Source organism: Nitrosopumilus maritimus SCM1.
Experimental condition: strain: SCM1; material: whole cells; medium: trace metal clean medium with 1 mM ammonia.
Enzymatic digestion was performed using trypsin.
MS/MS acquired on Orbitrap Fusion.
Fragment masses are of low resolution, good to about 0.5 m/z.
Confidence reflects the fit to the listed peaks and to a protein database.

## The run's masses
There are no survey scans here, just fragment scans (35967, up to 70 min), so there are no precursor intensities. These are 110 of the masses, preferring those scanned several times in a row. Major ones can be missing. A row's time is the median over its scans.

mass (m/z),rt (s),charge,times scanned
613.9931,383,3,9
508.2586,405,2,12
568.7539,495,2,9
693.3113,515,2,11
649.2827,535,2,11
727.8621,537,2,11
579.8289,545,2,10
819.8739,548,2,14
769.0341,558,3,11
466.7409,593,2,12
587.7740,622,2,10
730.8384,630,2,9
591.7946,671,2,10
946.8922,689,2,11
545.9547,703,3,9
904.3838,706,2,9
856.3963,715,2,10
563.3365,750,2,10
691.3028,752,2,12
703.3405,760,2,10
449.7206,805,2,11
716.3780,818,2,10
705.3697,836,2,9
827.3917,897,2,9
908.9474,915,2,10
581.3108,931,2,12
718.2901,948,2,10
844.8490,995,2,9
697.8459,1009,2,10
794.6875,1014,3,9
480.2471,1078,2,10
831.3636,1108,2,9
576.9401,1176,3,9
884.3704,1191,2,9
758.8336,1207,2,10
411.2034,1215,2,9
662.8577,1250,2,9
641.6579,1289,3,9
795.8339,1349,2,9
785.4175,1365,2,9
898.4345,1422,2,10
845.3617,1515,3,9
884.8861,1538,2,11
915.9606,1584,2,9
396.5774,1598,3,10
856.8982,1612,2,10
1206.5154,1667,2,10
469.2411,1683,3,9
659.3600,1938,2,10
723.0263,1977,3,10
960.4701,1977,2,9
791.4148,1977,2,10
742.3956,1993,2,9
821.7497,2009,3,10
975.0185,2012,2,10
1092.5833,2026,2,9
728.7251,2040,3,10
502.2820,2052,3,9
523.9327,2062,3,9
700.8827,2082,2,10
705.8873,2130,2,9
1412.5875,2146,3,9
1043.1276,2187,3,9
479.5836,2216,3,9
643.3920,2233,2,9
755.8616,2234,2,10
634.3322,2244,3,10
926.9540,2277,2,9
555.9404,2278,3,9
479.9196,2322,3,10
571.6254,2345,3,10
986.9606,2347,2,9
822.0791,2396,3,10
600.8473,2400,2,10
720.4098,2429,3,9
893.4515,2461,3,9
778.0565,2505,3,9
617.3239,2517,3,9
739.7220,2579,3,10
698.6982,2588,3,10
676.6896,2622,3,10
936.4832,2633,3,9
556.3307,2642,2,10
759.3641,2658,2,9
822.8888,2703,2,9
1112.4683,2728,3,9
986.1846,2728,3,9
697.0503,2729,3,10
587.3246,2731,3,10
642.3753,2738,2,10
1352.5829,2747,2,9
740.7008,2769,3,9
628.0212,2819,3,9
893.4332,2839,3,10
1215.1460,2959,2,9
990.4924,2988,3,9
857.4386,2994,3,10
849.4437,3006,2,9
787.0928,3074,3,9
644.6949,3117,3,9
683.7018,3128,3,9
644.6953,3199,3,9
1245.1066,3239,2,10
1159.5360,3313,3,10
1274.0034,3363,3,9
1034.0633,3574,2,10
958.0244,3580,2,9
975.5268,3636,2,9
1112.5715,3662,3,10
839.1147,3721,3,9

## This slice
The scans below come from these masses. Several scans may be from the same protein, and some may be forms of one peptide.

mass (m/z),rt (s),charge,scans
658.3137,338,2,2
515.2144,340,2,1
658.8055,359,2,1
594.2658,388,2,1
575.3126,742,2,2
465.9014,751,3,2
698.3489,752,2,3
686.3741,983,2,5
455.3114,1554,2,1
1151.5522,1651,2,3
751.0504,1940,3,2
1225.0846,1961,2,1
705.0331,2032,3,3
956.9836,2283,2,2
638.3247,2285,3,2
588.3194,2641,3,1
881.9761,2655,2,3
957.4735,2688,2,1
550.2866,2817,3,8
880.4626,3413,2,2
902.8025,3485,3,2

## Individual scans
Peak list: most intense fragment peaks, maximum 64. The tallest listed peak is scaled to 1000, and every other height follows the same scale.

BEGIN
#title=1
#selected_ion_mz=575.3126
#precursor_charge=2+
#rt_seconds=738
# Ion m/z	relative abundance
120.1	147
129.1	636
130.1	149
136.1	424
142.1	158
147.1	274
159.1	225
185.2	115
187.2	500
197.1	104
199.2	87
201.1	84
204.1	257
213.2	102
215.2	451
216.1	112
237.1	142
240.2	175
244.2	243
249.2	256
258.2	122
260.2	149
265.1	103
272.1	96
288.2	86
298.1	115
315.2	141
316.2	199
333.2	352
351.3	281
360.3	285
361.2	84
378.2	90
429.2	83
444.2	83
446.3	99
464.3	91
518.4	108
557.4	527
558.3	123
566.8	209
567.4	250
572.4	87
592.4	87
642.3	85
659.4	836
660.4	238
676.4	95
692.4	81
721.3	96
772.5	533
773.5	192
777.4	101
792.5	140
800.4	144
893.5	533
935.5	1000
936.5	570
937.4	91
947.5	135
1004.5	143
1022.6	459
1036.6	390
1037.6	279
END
Sequence: ITYISQEAPK [99%]
Peak identities:
  129.1 y_1-H2O+
  136.1 Y immonium
  147.1 y_1+
  187.2 a_2+
  197.1 b_2-H2O+
  215.2 b_2+
  244.2 y_2+
  315.2 y_3+
  360.3 b_3-H2O+
  361.2 b_3-H2O+ M+1
  378.2 b_3+
  444.2 y_4+
  572.4 y_5+
  642.3 y_6-NH3+
  659.4 y_6+
  660.4 y_6+ M+1
  772.5 y_7+
  773.5 y_7+ M+1
  935.5 y_8+
  936.5 y_8+ M+1
  1036.6 y_9+
  1037.6 y_9+ M+1

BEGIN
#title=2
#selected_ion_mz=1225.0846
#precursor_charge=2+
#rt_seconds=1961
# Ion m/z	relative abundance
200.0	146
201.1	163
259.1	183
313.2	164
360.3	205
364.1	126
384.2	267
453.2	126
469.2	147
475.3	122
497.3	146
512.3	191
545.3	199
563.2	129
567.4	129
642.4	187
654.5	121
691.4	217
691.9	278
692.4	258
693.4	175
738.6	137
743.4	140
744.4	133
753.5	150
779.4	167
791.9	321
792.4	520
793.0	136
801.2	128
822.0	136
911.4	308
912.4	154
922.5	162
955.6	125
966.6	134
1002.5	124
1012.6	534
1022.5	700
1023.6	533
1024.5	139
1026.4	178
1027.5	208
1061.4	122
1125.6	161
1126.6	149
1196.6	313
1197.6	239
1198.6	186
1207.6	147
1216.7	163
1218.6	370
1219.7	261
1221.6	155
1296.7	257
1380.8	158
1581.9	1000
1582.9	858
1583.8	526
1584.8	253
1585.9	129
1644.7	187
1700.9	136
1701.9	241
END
Sequence: GDSGEVVIDLDKDDEGIEEISSK [90%]
Peak identities:
  545.3 b_6+
  563.2 y_5+
  692.4 y_6+
  1002.5 y_18++
  1196.6 y_22++
  1221.6 y_11+
  1644.7 b_16+

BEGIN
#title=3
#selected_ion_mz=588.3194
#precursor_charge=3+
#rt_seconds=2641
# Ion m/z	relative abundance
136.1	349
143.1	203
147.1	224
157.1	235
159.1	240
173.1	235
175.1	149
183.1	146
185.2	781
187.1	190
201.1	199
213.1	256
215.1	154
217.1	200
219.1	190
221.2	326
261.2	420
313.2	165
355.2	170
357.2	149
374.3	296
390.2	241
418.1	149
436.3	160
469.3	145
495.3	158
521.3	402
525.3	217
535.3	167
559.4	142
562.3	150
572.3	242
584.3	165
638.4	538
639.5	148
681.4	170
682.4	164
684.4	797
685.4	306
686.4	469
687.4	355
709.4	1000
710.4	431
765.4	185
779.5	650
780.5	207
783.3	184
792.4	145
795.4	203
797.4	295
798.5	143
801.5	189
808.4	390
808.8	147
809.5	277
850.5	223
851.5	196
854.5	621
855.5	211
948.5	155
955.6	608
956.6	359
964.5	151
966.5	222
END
Sequence: DPPTNLAVTGIYFLNK [99%]
Peak identities:
  136.1 Y immonium
  147.1 y_1+
  185.2 a_2+
  213.1 b_2+
  261.2 y_2+
  357.2 y_3-NH3+
  374.3 y_3+
  521.3 y_4+
  525.3 b_5+
  638.4 b_6+
  639.5 b_6+ M+1
  681.4 a_7+
  684.4 y_5+
  685.4 y_5+ M+1
  686.4 b_13-H2O++
  709.4 b_7+
  710.4 b_7+ M+1
  779.5 y_6-H2O+
  797.4 y_6+
  798.5 y_6+ M+1
  808.4 b_8+
  854.5 y_7+
  855.5 y_7+ M+1
  948.5 b_10-H2O+
  955.6 y_8+
  956.6 y_8+ M+1
  966.5 b_10+

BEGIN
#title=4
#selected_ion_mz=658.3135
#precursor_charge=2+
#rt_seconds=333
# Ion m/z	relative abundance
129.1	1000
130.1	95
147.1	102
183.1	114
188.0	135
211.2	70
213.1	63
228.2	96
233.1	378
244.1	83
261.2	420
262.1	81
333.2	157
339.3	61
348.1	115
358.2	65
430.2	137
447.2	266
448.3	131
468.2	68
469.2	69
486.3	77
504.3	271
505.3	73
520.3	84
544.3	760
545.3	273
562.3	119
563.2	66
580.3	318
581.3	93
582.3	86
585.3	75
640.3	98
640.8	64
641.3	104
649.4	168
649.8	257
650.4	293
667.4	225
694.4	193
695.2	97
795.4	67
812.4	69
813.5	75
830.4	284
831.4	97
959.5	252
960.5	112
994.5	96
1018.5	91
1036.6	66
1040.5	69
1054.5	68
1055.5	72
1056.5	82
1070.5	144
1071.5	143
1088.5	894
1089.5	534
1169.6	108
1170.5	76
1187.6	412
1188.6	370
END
Sequence: KVEEYYGNGEK [99%]
Peak identities:
  129.1 y_1-H2O+
  147.1 y_1+
  211.2 b_2-NH3+
  228.2 b_2+
  333.2 y_3+
  339.3 b_3-H2O+
  430.2 y_4-NH3+
  447.2 y_4+
  468.2 b_4-H2O+
  469.2 b_4-NH3+
  504.3 y_5+
  505.3 y_5+ M+1
  667.4 y_6+
  795.4 b_6-NH3+
  813.5 y_7-NH3+
  830.4 y_7+
  831.4 y_7+ M+1
  959.5 y_8+
  960.5 y_8+ M+1
  1040.5 b_9+
  1070.5 y_9-H2O+
  1088.5 y_9+
  1089.5 y_9+ M+1
  1169.6 b_10+
  1187.6 y_10+
  1188.6 y_10+ M+1

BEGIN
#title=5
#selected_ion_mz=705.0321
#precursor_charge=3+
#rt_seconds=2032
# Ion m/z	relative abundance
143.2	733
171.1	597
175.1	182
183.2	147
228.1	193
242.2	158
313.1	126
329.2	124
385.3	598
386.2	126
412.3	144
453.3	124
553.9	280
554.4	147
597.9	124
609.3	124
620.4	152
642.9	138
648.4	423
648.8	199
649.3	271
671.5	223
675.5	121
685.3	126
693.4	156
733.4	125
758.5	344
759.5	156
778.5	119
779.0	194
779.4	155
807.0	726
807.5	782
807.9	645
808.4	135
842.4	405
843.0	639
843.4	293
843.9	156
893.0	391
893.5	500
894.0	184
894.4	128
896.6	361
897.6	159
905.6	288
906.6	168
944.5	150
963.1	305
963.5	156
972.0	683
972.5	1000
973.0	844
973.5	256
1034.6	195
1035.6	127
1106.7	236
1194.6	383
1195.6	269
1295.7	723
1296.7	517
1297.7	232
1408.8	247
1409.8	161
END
Sequence: AVGTTAGFITC(cam)EFSSAKPLR [99%]
Peak identities:
  143.2 a_2+
  171.1 b_2+
  175.1 y_1+
  228.1 b_3+
  329.2 b_4+
  385.3 y_3+
  386.2 y_3+ M+1
  412.3 b_5-H2O+
  453.3 y_8++
  597.9 y_10++
  648.4 y_11++
  671.5 y_6+
  758.5 y_7+
  759.5 y_7+ M+1
  778.5 y_13++
  807.0 y_14++
  842.4 y_15++
  893.0 y_16++
  905.6 y_8+
  906.6 y_8+ M+1
  972.0 y_18++
  1034.6 y_9+
  1035.6 y_9+ M+1
  1194.6 y_10+
  1195.6 y_10+ M+1
  1295.7 y_11+
  1296.7 y_11+ M+1
  1408.8 y_12+
  1409.8 y_12+ M+1

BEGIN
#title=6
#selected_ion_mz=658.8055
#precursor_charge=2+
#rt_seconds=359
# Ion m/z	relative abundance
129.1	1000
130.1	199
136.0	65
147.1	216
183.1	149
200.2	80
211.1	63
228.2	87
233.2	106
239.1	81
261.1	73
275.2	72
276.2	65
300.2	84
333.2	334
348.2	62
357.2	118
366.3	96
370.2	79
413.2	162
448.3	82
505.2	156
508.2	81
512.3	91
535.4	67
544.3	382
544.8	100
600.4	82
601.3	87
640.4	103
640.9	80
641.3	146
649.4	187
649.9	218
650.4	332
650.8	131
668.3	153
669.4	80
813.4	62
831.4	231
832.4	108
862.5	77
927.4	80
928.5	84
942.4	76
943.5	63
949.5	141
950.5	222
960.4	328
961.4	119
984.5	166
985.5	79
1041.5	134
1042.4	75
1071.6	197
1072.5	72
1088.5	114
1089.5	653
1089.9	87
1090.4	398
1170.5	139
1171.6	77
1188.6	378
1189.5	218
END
Against scan 4, this peptide measures about 0.98 Da heavier. Recurring here: that scan's b_2+, y_1+ and y_3+.
Sequence: KVEEYYGN(deam)GEK [99%]
Peak identities:
  129.1 y_1-H2O+
  136.0 Y immonium
  147.1 y_1+
  200.2 a_2+
  211.1 b_2-NH3+
  228.2 b_2+
  276.2 y_2+
  333.2 y_3+
  357.2 b_3+
  448.3 y_4+
  505.2 y_5+
  649.4 b_5+
  649.9 precursor-H2O++
  668.3 y_6+
  669.4 y_6+ M+1
  813.4 y_7-H2O+
  831.4 y_7+
  832.4 y_7+ M+1
  942.4 y_8-H2O+
  960.4 y_8+
  961.4 y_8+ M+1
  984.5 b_8+
  985.5 b_8+ M+1
  1041.5 b_9+
  1042.4 b_9+ M+1
  1089.5 y_9+
  1170.5 b_10+
  1188.6 y_10+
  1189.5 y_10+ M+1

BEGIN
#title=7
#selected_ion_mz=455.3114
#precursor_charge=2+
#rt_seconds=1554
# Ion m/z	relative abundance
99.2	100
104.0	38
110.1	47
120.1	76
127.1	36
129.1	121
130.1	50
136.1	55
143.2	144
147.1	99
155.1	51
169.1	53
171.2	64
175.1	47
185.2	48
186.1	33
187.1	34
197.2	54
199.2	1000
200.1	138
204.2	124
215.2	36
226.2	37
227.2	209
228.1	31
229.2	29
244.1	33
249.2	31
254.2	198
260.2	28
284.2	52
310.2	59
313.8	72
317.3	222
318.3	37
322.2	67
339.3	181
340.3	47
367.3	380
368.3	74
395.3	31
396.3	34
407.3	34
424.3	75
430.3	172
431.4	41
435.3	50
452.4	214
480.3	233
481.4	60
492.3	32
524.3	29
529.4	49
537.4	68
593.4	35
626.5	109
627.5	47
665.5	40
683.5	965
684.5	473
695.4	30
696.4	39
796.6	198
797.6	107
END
Sequence: IIGPVLIGK [99%]
Peak identities:
  129.1 y_1-H2O+
  147.1 y_1+
  187.1 y_2-NH3+
  199.2 a_2+
  204.2 y_2+
  227.2 b_2+
  284.2 b_3+
  317.3 y_3+
  430.3 y_4+
  431.4 y_4+ M+1
  452.4 a_5+
  480.3 b_5+
  481.4 b_5+ M+1
  529.4 y_5+
  593.4 b_6+
  626.5 y_6+
  627.5 y_6+ M+1
  665.5 y_7-H2O+
  683.5 y_7+
  684.5 y_7+ M+1
  796.6 y_8+
  797.6 y_8+ M+1

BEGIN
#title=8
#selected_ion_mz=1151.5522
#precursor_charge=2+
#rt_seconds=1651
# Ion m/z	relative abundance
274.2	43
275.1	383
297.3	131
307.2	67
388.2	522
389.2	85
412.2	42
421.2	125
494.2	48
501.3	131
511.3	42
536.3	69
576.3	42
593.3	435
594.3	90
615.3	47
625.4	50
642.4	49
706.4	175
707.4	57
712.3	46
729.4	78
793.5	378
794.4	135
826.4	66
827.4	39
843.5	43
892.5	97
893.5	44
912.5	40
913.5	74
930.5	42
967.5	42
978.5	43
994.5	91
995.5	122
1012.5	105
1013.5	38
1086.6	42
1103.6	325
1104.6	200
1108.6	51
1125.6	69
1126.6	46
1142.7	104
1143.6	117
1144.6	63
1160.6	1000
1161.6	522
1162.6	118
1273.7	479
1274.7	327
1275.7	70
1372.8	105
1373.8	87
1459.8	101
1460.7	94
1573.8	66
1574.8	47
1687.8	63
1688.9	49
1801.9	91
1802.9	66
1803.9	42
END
Sequence: NC(cam)IINNNSVIGPNVSIGDNC(cam)K [99%]
Peak identities:
  275.1 b_2+
  307.2 y_2+
  388.2 b_3+
  389.2 b_3+ M+1
  421.2 y_3+
  501.3 b_4+
  536.3 y_4+
  576.3 y_5-NH3+
  593.3 y_5+
  594.3 y_5+ M+1
  615.3 b_5+
  706.4 y_6+
  707.4 y_6+ M+1
  712.3 b_6-NH3+
  729.4 b_6+
  793.5 y_7+
  794.4 y_7+ M+1
  826.4 b_7-NH3+
  827.4 b_7-NH3+ M+1
  843.5 b_7+
  892.5 y_8+
  893.5 y_8+ M+1
  912.5 b_8-H2O+
  913.5 b_8-NH3+
  930.5 b_8+
  1012.5 b_9-NH3+
  1013.5 b_9-NH3+ M+1
  1086.6 y_10-NH3+
  1103.6 y_10+
  1104.6 y_10+ M+1
  1125.6 b_10-NH3+
  1126.6 b_10-NH3+ M+1
  1160.6 y_11+
  1161.6 y_11+ M+1
  1273.7 y_12+
  1274.7 y_12+ M+1
  1372.8 y_13+
  1373.8 y_13+ M+1
  1459.8 y_14+
  1460.7 y_14+ M+1
  1573.8 y_15+
  1574.8 y_15+ M+1
  1687.8 y_16+
  1688.9 y_16+ M+1
  1801.9 y_17+
  1802.9 y_17+ M+1

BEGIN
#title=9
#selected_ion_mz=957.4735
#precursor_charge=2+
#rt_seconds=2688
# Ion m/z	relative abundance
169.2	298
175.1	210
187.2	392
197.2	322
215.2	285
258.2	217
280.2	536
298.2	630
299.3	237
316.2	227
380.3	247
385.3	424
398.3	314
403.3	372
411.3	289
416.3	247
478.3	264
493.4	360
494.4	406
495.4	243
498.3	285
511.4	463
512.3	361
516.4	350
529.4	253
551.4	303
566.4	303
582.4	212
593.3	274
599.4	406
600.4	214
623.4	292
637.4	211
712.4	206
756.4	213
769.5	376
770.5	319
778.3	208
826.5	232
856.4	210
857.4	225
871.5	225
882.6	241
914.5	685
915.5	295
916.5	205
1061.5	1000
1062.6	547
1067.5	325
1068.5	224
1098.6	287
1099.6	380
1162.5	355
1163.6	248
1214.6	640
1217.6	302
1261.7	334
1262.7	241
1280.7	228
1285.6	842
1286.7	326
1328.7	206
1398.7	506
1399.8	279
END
Sequence: ISDSIIAFDC(cam)QIFQEK [99%]
Peak identities:
  258.2 y_2-H2O+
  298.2 b_3-H2O+
  316.2 b_3+
  385.3 b_4-H2O+
  403.3 b_4+
  498.3 b_5-H2O+
  516.4 b_5+
  551.4 y_4+
  756.4 y_12++
  857.4 y_14++
  1067.5 y_8+
  1068.5 y_8+ M+1
  1214.6 y_9+
  1285.6 y_10+
  1286.7 y_10+ M+1
  1398.7 y_11+
  1399.8 y_11+ M+1

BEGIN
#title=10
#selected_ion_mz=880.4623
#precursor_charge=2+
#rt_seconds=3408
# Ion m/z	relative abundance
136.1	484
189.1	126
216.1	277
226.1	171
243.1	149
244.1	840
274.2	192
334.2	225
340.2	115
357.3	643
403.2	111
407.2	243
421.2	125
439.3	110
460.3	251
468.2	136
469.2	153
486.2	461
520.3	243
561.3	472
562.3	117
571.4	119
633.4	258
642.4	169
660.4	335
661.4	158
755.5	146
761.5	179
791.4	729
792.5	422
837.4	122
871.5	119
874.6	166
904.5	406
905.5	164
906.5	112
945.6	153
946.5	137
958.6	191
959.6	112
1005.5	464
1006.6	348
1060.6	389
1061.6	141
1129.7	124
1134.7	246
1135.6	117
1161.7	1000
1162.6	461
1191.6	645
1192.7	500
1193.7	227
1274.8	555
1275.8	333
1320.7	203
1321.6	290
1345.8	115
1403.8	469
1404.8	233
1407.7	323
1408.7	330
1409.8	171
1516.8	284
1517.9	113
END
Sequence: NELEITDALQLLMEK [99%]
Peak identities:
  216.1 a_2+
  226.1 b_2-H2O+
  244.1 b_2+
  340.2 b_3-NH3+
  357.3 b_3+
  407.2 y_3+
  468.2 b_4-H2O+
  469.2 b_4-NH3+
  486.2 b_4+
  520.3 y_4+
  571.4 a_5+
  633.4 y_5+
  761.5 y_6+
  871.5 precursor-H2O++
  874.6 y_7+
  945.6 y_8+
  1060.6 y_9+
  1061.6 y_9+ M+1
  1161.7 y_10+
  1162.6 y_10+ M+1
  1274.8 y_11+
  1275.8 y_11+ M+1
  1403.8 y_12+
  1404.8 y_12+ M+1
  1516.8 y_13+
  1517.9 y_13+ M+1

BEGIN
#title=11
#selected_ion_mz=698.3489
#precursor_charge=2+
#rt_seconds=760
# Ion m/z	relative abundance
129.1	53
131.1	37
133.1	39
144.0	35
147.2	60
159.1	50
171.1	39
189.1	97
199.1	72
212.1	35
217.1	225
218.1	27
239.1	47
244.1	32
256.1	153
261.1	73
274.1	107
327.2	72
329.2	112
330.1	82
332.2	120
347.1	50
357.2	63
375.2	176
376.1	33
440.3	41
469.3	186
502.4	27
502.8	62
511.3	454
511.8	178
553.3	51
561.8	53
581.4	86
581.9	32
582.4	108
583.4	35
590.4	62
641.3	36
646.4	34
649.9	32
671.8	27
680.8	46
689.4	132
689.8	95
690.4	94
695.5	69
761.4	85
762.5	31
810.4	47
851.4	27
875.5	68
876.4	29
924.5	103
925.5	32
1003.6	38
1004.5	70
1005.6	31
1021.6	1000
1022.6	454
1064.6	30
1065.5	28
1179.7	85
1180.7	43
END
Sequence: DTGTPNDILHANK [99%]
Peak identities:
  129.1 y_1-H2O+
  147.2 y_1+
  189.1 a_2+
  199.1 b_2-H2O+
  217.1 b_2+
  244.1 y_2-NH3+
  256.1 b_3-H2O+
  261.1 y_2+
  274.1 b_3+
  332.2 y_3+
  347.1 a_4+
  357.2 b_4-H2O+
  375.2 b_4+
  376.1 b_4+ M+1
  469.3 y_4+
  511.3 y_9++
  561.8 y_10++
  581.4 y_11-H2O++
  582.4 y_5+
  583.4 y_5+ M+1
  590.4 y_11++
  689.4 precursor-H2O++
  695.5 y_6+
  810.4 y_7+
  924.5 y_8+
  925.5 y_8+ M+1
  1003.6 y_9-H2O+
  1004.5 y_9-NH3+
  1005.6 y_9-NH3+ M+1
  1021.6 y_9+
  1022.6 y_9+ M+1
  1064.6 b_10+
  1179.7 y_11+
  1180.7 y_11+ M+1

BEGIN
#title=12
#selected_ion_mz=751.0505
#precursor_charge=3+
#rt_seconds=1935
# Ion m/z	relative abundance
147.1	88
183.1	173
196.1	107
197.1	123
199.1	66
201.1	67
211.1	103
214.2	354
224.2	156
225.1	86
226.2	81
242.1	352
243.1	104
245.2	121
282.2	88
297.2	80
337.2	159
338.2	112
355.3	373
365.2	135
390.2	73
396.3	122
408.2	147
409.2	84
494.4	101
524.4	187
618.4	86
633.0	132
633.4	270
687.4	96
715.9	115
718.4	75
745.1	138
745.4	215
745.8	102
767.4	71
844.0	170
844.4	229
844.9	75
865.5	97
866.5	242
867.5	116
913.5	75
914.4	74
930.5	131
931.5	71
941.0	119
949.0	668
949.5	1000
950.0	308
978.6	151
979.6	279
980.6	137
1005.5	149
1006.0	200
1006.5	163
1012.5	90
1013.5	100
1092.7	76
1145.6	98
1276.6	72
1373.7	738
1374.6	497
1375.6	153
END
Sequence: QLLPIANKPMSQYC(cam)IESMK [99%]
Peak identities:
  147.1 y_1+
  183.1 y_3++
  214.2 a_2+
  224.2 b_2-H2O+
  242.1 b_2+
  337.2 b_3-H2O+
  355.3 b_3+
  365.2 y_3+
  494.4 y_4+
  618.4 b_6-H2O+
  633.0 y_16+++
  687.4 y_11++
  745.4 precursor-H2O+++
  767.4 y_6+
  844.0 y_14++
  913.5 y_7-NH3+
  930.5 y_7+
  931.5 y_7+ M+1
  949.0 y_16++
  978.6 b_17-H2O++
  1005.5 y_17++
  1145.6 y_9+
  1276.6 y_10+
  1373.7 y_11+
  1374.6 y_11+ M+1

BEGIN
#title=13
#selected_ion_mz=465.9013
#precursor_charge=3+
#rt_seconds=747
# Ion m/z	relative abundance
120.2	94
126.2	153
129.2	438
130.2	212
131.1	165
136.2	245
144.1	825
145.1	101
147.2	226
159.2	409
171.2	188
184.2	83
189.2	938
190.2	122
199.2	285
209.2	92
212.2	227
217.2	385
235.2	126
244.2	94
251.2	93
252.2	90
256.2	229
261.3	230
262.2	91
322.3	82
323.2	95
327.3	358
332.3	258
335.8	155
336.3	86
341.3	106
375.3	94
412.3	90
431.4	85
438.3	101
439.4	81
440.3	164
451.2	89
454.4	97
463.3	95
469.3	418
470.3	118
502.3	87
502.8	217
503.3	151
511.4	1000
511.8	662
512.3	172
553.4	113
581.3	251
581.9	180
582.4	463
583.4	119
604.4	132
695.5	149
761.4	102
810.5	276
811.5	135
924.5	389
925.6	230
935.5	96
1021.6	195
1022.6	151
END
Same neutral mass as scan 11, in a different charge state and at about the same time. Recurring here: scan 11's y_3+, y_4+, y_5+, y_6+, y_7+, y_8+, y_9+ and y_9++.
Sequence: DTGTPNDILHANK [99%]
Peak identities:
  129.2 y_1-H2O+
  147.2 y_1+
  189.2 a_2+
  217.2 b_2+
  235.2 y_4++
  244.2 y_2-NH3+
  256.2 b_3-H2O+
  261.3 y_2+
  332.3 y_3+
  375.3 b_4+
  469.3 y_4+
  470.3 y_4+ M+1
  511.4 y_9++
  582.4 y_5+
  583.4 y_5+ M+1
  695.5 y_6+
  810.5 y_7+
  811.5 y_7+ M+1
  924.5 y_8+
  925.6 y_8+ M+1
  1021.6 y_9+
  1022.6 y_9+ M+1

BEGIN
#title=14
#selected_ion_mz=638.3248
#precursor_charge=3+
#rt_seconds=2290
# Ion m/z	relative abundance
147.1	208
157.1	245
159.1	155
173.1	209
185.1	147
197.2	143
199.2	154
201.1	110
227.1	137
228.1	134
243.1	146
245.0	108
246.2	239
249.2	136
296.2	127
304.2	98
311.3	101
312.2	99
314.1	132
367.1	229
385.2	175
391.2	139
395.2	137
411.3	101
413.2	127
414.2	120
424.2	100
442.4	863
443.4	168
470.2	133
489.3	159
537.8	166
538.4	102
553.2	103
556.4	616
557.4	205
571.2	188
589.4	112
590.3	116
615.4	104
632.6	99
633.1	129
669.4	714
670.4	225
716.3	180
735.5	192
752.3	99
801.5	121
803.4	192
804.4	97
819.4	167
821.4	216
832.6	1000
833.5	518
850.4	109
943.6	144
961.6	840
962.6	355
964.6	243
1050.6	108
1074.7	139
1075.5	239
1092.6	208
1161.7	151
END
Sequence: EDSVGTYSLEYLNPVVK [99%]
Peak identities:
  147.1 y_1+
  245.0 b_2+
  246.2 y_2+
  304.2 a_3+
  314.1 b_3-H2O+
  411.3 b_8-H2O++
  413.2 b_4-H2O+
  442.4 y_4+
  443.4 y_4+ M+1
  470.2 b_5-H2O+
  537.8 y_9++
  556.4 y_5+
  557.4 y_5+ M+1
  571.2 b_6-H2O+
  589.4 b_6+
  632.6 precursor-H2O+++
  669.4 y_6+
  670.4 y_6+ M+1
  752.3 b_7+
  821.4 b_8-H2O+
  832.6 y_7+
  833.5 y_7+ M+1
  961.6 y_8+
  962.6 y_8+ M+1
  1074.7 y_9+
  1161.7 y_10+

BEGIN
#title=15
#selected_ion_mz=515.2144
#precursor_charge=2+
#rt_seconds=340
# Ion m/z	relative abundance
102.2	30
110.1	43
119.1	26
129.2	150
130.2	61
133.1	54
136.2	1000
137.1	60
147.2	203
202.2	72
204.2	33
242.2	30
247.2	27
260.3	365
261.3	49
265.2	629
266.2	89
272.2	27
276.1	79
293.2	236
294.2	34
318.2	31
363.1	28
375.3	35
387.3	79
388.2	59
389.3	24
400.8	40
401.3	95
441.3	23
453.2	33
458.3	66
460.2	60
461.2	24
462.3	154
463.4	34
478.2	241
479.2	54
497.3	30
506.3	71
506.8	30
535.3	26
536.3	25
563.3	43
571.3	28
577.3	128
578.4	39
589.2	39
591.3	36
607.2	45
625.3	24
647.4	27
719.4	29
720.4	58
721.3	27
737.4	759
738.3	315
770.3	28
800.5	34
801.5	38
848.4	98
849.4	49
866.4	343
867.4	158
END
Sequence: YEC(cam)DSDIK [99%]
Peak identities:
  129.2 y_1-H2O+
  147.2 y_1+
  242.2 y_2-H2O+
  260.3 y_2+
  265.2 a_2+
  293.2 b_2+
  375.3 y_3+
  453.2 b_3+
  462.3 y_4+
  463.4 y_4+ M+1
  577.3 y_5+
  578.4 y_5+ M+1
  719.4 y_6-H2O+
  720.4 y_6-NH3+
  721.3 y_6-NH3+ M+1
  737.4 y_6+
  738.3 y_6+ M+1
  770.3 b_6+
  848.4 y_7-H2O+
  866.4 y_7+
  867.4 y_7+ M+1

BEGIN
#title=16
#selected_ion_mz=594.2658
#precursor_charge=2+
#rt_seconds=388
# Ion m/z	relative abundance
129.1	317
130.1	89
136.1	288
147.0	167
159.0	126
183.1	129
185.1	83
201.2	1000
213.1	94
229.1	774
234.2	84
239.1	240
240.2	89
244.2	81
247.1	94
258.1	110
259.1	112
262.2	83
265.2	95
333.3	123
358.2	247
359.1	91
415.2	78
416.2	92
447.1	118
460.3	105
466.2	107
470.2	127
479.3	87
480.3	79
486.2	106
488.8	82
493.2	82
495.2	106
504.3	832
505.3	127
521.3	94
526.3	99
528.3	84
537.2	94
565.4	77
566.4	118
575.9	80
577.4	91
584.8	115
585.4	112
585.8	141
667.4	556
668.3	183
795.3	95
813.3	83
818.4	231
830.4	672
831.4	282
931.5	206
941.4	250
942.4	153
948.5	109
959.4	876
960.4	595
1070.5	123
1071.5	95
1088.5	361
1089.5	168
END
Relative to scan 4, the neutral mass is about 128.10 Da lighter. Recurring here: scan 4's y_1+, y_3+, y_5+, y_6+, y_7+, y_8+ and y_9+.
Sequence: VEEYYGNGEK [99%]
Peak identities:
  129.1 y_1-H2O+
  136.1 Y immonium
  147.0 y_1+
  201.2 a_2+
  229.1 b_2+
  333.3 y_3+
  358.2 b_3+
  493.2 a_4+
  504.3 y_5+
  505.3 y_5+ M+1
  521.3 b_4+
  585.4 precursor-H2O++
  667.4 y_6+
  668.3 y_6+ M+1
  830.4 y_7+
  831.4 y_7+ M+1
  941.4 y_8-H2O+
  959.4 y_8+
  960.4 y_8+ M+1
  1070.5 y_9-H2O+
  1088.5 y_9+
  1089.5 y_9+ M+1

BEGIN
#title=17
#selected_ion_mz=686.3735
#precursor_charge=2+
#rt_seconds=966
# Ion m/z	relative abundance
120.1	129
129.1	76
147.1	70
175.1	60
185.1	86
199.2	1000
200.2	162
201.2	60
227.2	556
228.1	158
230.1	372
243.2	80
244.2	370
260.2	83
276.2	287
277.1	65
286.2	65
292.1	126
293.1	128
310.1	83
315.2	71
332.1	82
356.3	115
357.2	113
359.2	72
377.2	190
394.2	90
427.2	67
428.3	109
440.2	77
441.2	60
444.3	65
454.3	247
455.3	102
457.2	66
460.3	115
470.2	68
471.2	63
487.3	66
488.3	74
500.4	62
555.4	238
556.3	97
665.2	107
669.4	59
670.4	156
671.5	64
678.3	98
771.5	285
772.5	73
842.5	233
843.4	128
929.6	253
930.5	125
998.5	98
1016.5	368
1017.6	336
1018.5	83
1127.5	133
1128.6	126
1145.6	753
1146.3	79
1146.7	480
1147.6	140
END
Sequence: LIESSATDTPLPK [99%]
Peak identities:
  129.1 y_1-H2O+
  147.1 y_1+
  199.2 a_2+
  227.2 b_2+
  244.2 y_2+
  356.3 b_3+
  377.2 y_7-H2O++
  454.3 y_4+
  455.3 y_4+ M+1
  555.4 y_5+
  556.3 y_5+ M+1
  670.4 y_6+
  671.5 y_6+ M+1
  771.5 y_7+
  772.5 y_7+ M+1
  842.5 y_8+
  843.4 y_8+ M+1
  929.6 y_9+
  930.5 y_9+ M+1
  1016.5 y_10+
  1127.5 y_11-H2O+
  1145.6 y_11+

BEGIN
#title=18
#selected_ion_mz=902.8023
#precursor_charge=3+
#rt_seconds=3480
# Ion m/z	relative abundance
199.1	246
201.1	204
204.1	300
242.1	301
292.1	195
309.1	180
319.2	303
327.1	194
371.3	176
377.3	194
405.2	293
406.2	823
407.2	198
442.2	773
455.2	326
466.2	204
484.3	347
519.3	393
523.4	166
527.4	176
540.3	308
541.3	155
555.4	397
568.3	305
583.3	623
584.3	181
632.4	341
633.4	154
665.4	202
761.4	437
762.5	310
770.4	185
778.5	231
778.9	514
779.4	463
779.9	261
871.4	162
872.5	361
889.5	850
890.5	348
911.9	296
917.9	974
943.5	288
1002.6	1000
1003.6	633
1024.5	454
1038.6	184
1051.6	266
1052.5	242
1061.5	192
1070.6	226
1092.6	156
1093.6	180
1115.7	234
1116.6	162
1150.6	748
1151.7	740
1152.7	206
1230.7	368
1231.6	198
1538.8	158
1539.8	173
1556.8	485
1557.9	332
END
Sequence: IGAYYPIGSEVPTQDIIQELLSDGK [99%]
Peak identities:
  204.1 y_2+
  242.1 b_3+
  319.2 y_3+
  377.3 a_4+
  405.2 b_4+
  406.2 y_4+
  407.2 y_4+ M+1
  519.3 y_5+
  568.3 b_5+
  632.4 y_6+
  633.4 y_6+ M+1
  665.4 b_6+
  761.4 y_7+
  778.5 b_7+
  778.9 y_14++
  871.4 y_8-H2O+
  872.5 y_8-NH3+
  889.5 y_8+
  890.5 y_8+ M+1
  1002.6 y_9+
  1003.6 y_9+ M+1
  1051.6 b_10+
  1115.7 y_10+
  1116.6 y_10+ M+1
  1150.6 b_11+
  1230.7 y_11+
  1231.6 y_11+ M+1
  1538.8 y_14-H2O+
  1539.8 y_14-NH3+
  1556.8 y_14+
  1557.9 y_14+ M+1

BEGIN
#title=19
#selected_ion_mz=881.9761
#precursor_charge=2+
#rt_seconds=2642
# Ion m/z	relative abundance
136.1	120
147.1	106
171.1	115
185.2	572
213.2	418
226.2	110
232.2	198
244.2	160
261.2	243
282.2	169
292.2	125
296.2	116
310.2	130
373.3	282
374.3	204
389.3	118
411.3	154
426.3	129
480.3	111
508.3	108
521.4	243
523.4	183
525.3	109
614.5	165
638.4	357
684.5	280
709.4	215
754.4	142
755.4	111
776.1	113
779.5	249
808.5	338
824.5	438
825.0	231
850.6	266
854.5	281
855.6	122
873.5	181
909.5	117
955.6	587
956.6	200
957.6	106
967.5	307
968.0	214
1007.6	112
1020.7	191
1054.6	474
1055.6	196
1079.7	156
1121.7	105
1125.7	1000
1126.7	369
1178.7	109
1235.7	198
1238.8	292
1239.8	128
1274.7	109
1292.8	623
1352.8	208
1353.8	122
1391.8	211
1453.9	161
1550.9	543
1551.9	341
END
Same neutral mass as scan 3, at another charge and at about the same time. The peaks in common include that scan's b_8+, y_1+, y_2+, y_3+, y_4+, y_5+, y_7+ and y_8+.
Sequence: DPPTNLAVTGIYFLNK [99%]
Peak identities:
  136.1 Y immonium
  147.1 y_1+
  185.2 a_2+
  213.2 b_2+
  244.2 y_2-NH3+
  261.2 y_2+
  282.2 a_3+
  292.2 b_3-H2O+
  310.2 b_3+
  374.3 y_3+
  411.3 b_4+
  508.3 b_5-NH3+
  521.4 y_4+
  525.3 b_5+
  638.4 b_6+
  684.5 y_5+
  709.4 b_7+
  776.1 y_14++
  779.5 y_6-H2O+
  808.5 b_8+
  824.5 y_15++
  854.5 y_7+
  855.6 y_7+ M+1
  909.5 b_9+
  955.6 y_8+
  956.6 y_8+ M+1
  1054.6 y_9+
  1055.6 y_9+ M+1
  1079.7 b_11+
  1125.7 y_10+
  1126.7 y_10+ M+1
  1238.8 y_11+
  1239.8 y_11+ M+1
  1352.8 y_12+
  1353.8 y_12+ M+1
  1453.9 y_13+
  1550.9 y_14+
  1551.9 y_14+ M+1

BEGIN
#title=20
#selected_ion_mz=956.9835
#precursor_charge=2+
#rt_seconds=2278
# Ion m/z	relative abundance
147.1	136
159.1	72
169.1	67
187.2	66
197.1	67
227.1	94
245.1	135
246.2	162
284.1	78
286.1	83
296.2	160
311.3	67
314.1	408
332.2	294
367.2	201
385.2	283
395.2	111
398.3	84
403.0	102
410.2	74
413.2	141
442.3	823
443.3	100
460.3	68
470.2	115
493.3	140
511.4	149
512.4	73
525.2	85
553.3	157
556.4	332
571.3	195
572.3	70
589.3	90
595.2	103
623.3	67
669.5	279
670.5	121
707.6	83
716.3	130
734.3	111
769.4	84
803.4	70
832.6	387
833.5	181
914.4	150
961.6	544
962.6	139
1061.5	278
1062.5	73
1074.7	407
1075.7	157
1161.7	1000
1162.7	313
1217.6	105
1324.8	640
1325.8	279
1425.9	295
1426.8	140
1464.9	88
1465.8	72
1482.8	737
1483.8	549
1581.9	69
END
Same neutral mass as scan 14, in a different charge state and at about the same time. Recurring here: that scan's y_2+, y_4+, y_5+, y_6+, y_7+, y_8+, y_9+ and y_10+.
Sequence: EDSVGTYSLEYLNPVVK [99%]
Peak identities:
  147.1 y_1+
  227.1 b_2-H2O+
  245.1 b_2+
  246.2 y_2+
  314.1 b_3-H2O+
  332.2 b_3+
  413.2 b_4-H2O+
  442.3 y_4+
  443.3 y_4+ M+1
  460.3 a_5+
  470.2 b_5-H2O+
  556.4 y_5+
  571.3 b_6-H2O+
  572.3 b_6-H2O+ M+1
  589.3 b_6+
  669.5 y_6+
  670.5 y_6+ M+1
  734.3 b_7-H2O+
  832.6 y_7+
  833.5 y_7+ M+1
  961.6 y_8+
  962.6 y_8+ M+1
  1074.7 y_9+
  1075.7 y_9+ M+1
  1161.7 y_10+
  1162.7 y_10+ M+1
  1324.8 y_11+
  1325.8 y_11+ M+1
  1425.9 y_12+
  1426.8 y_12+ M+1
  1464.9 y_13-H2O+
  1482.8 y_13+
  1483.8 y_13+ M+1
  1581.9 y_14+

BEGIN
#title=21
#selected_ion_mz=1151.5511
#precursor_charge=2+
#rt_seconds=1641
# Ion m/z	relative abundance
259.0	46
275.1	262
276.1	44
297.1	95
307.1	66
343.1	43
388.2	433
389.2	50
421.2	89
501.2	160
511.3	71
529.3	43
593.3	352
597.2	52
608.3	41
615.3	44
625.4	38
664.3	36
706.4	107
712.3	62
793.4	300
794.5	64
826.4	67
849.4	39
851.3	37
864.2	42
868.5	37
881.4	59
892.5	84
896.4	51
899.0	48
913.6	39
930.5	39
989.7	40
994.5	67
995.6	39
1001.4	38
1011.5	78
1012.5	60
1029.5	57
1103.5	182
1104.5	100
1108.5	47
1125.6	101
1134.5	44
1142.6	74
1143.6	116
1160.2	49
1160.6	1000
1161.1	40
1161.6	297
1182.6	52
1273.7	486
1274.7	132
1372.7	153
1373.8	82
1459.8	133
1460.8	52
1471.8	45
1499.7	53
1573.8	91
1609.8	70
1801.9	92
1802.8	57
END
The same precursor as scan 8 and at about the same time. Shared peaks include scan 8's y_8+, y_10+, y_11+, y_12+, y_13+, y_14+, y_15+ and y_17+.
Sequence: NC(cam)IINNNSVIGPNVSIGDNC(cam)K [99%]
Peak identities:
  275.1 b_2+
  307.1 y_2+
  388.2 b_3+
  389.2 b_3+ M+1
  421.2 y_3+
  501.2 b_4+
  593.3 y_5+
  597.2 b_5-H2O+
  615.3 b_5+
  706.4 y_6+
  712.3 b_6-NH3+
  793.4 y_7+
  794.5 y_7+ M+1
  826.4 b_7-NH3+
  892.5 y_8+
  930.5 b_8+
  1011.5 b_9-H2O+
  1029.5 b_9+
  1103.5 y_10+
  1104.5 y_10+ M+1
  1125.6 b_10-NH3+
  1160.6 y_11+
  1182.6 b_11-NH3+
  1273.7 y_12+
  1274.7 y_12+ M+1
  1372.7 y_13+
  1373.8 y_13+ M+1
  1459.8 y_14+
  1460.8 y_14+ M+1
  1573.8 y_15+
  1801.9 y_17+
  1802.8 y_17+ M+1

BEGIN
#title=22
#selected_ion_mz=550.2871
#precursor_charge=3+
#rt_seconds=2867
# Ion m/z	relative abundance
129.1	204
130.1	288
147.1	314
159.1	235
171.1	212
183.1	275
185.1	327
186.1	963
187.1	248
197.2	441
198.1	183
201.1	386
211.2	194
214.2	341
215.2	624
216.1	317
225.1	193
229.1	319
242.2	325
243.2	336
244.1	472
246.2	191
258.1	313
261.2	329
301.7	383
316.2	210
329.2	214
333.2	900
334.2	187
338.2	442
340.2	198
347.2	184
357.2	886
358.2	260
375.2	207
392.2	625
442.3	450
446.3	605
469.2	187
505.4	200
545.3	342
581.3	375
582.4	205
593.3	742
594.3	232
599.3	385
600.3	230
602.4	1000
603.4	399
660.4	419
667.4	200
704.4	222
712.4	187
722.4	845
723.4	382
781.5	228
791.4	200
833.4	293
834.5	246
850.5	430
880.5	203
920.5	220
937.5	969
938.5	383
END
Sequence: EILQDISQEFLGEK [99%]
Peak identities:
  129.1 y_1-H2O+
  130.1 y_1-NH3+
  147.1 y_1+
  215.2 a_2+
  225.1 b_2-H2O+
  243.2 b_2+
  316.2 y_3-NH3+
  333.2 y_3+
  446.3 y_4+
  469.2 y_8++
  581.3 b_5-H2O+
  593.3 y_5+
  594.3 y_5+ M+1
  599.3 b_5+
  602.4 b_10++
  712.4 b_6+
  722.4 y_6+
  723.4 y_6+ M+1
  781.5 b_7-H2O+
  833.4 y_7-NH3+
  850.5 y_7+
  920.5 y_8-NH3+
  937.5 y_8+
  938.5 y_8+ M+1

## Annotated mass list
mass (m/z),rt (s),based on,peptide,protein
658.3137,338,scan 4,KVEEYYGNGEK,Glucose-1-phosphate thymidyltransferase (A9A1Q3)
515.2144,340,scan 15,YEC(cam)DSDIK,pcn
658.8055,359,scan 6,KVEEYYGN(deam)GEK,Glucose-1-phosphate thymidyltransferase (A9A1Q3)
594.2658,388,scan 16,VEEYYGNGEK,Glucose-1-phosphate thymidyltransferase (A9A1Q3)
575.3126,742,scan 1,ITYISQEAPK,Glucose-1-phosphate thymidyltransferase (A9A1Q3)
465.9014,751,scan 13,DTGTPNDILHANK,Glucose-1-phosphate thymidyltransferase (A9A1Q3)
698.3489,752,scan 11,DTGTPNDILHANK,Glucose-1-phosphate thymidyltransferase (A9A1Q3)
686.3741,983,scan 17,LIESSATDTPLPK,pcn
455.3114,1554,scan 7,IIGPVLIGK,Glucose-1-phosphate thymidyltransferase (A9A1Q3)
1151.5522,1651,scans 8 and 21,NC(cam)IINNNSVIGPNVSIGDNC(cam)K,Glucose-1-phosphate thymidyltransferase (A9A1Q3)
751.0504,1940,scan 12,QLLPIANKPMSQYC(cam)IESMK,Glucose-1-phosphate thymidyltransferase (A9A1Q3)
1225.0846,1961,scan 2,GDSGEVVIDLDKDDEGIEEISSK,pcn
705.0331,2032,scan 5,AVGTTAGFITC(cam)EFSSAKPLR,pcn
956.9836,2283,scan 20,EDSVGTYSLEYLNPVVK,pcn
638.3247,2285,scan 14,EDSVGTYSLEYLNPVVK,pcn
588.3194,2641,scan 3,DPPTNLAVTGIYFLNK,Glucose-1-phosphate thymidyltransferase (A9A1Q3)
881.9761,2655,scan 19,DPPTNLAVTGIYFLNK,Glucose-1-phosphate thymidyltransferase (A9A1Q3)
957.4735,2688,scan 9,ISDSIIAFDC(cam)QIFQEK,Glucose-1-phosphate thymidyltransferase (A9A1Q3)
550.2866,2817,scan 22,EILQDISQEFLGEK,Glucose-1-phosphate thymidyltransferase (A9A1Q3)
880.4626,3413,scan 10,NELEITDALQLLMEK,Glucose-1-phosphate thymidyltransferase (A9A1Q3)
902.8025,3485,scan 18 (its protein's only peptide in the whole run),IGAYYPIGSEVPTQDIIQELLSDGK,5-formyltetrahydrofolate cyclo-ligase (A9A4N6) (rests on one peptide)

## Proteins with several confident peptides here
- Scans 1, 3, 4, 6, 7, 8, 9, 10, 11, 12, 13, 16, 19, 21 and 22: 11 peptides of Glucose-1-phosphate thymidyltransferase (Nmar_0124, A9A1Q3). These scans cover residues 24-42, 60-70, 75-84, 161-176, 191-205, 220-246, 268-297 and 320-335 of its 351 residues.
- Scans 2, 5, 14, 15, 17 and 20: 5 peptides of DNA polymerase sliding clamp (pcn, A9A2X4). These scans cover residues 61-68, 113-125 and 168-227 of its 248 residues.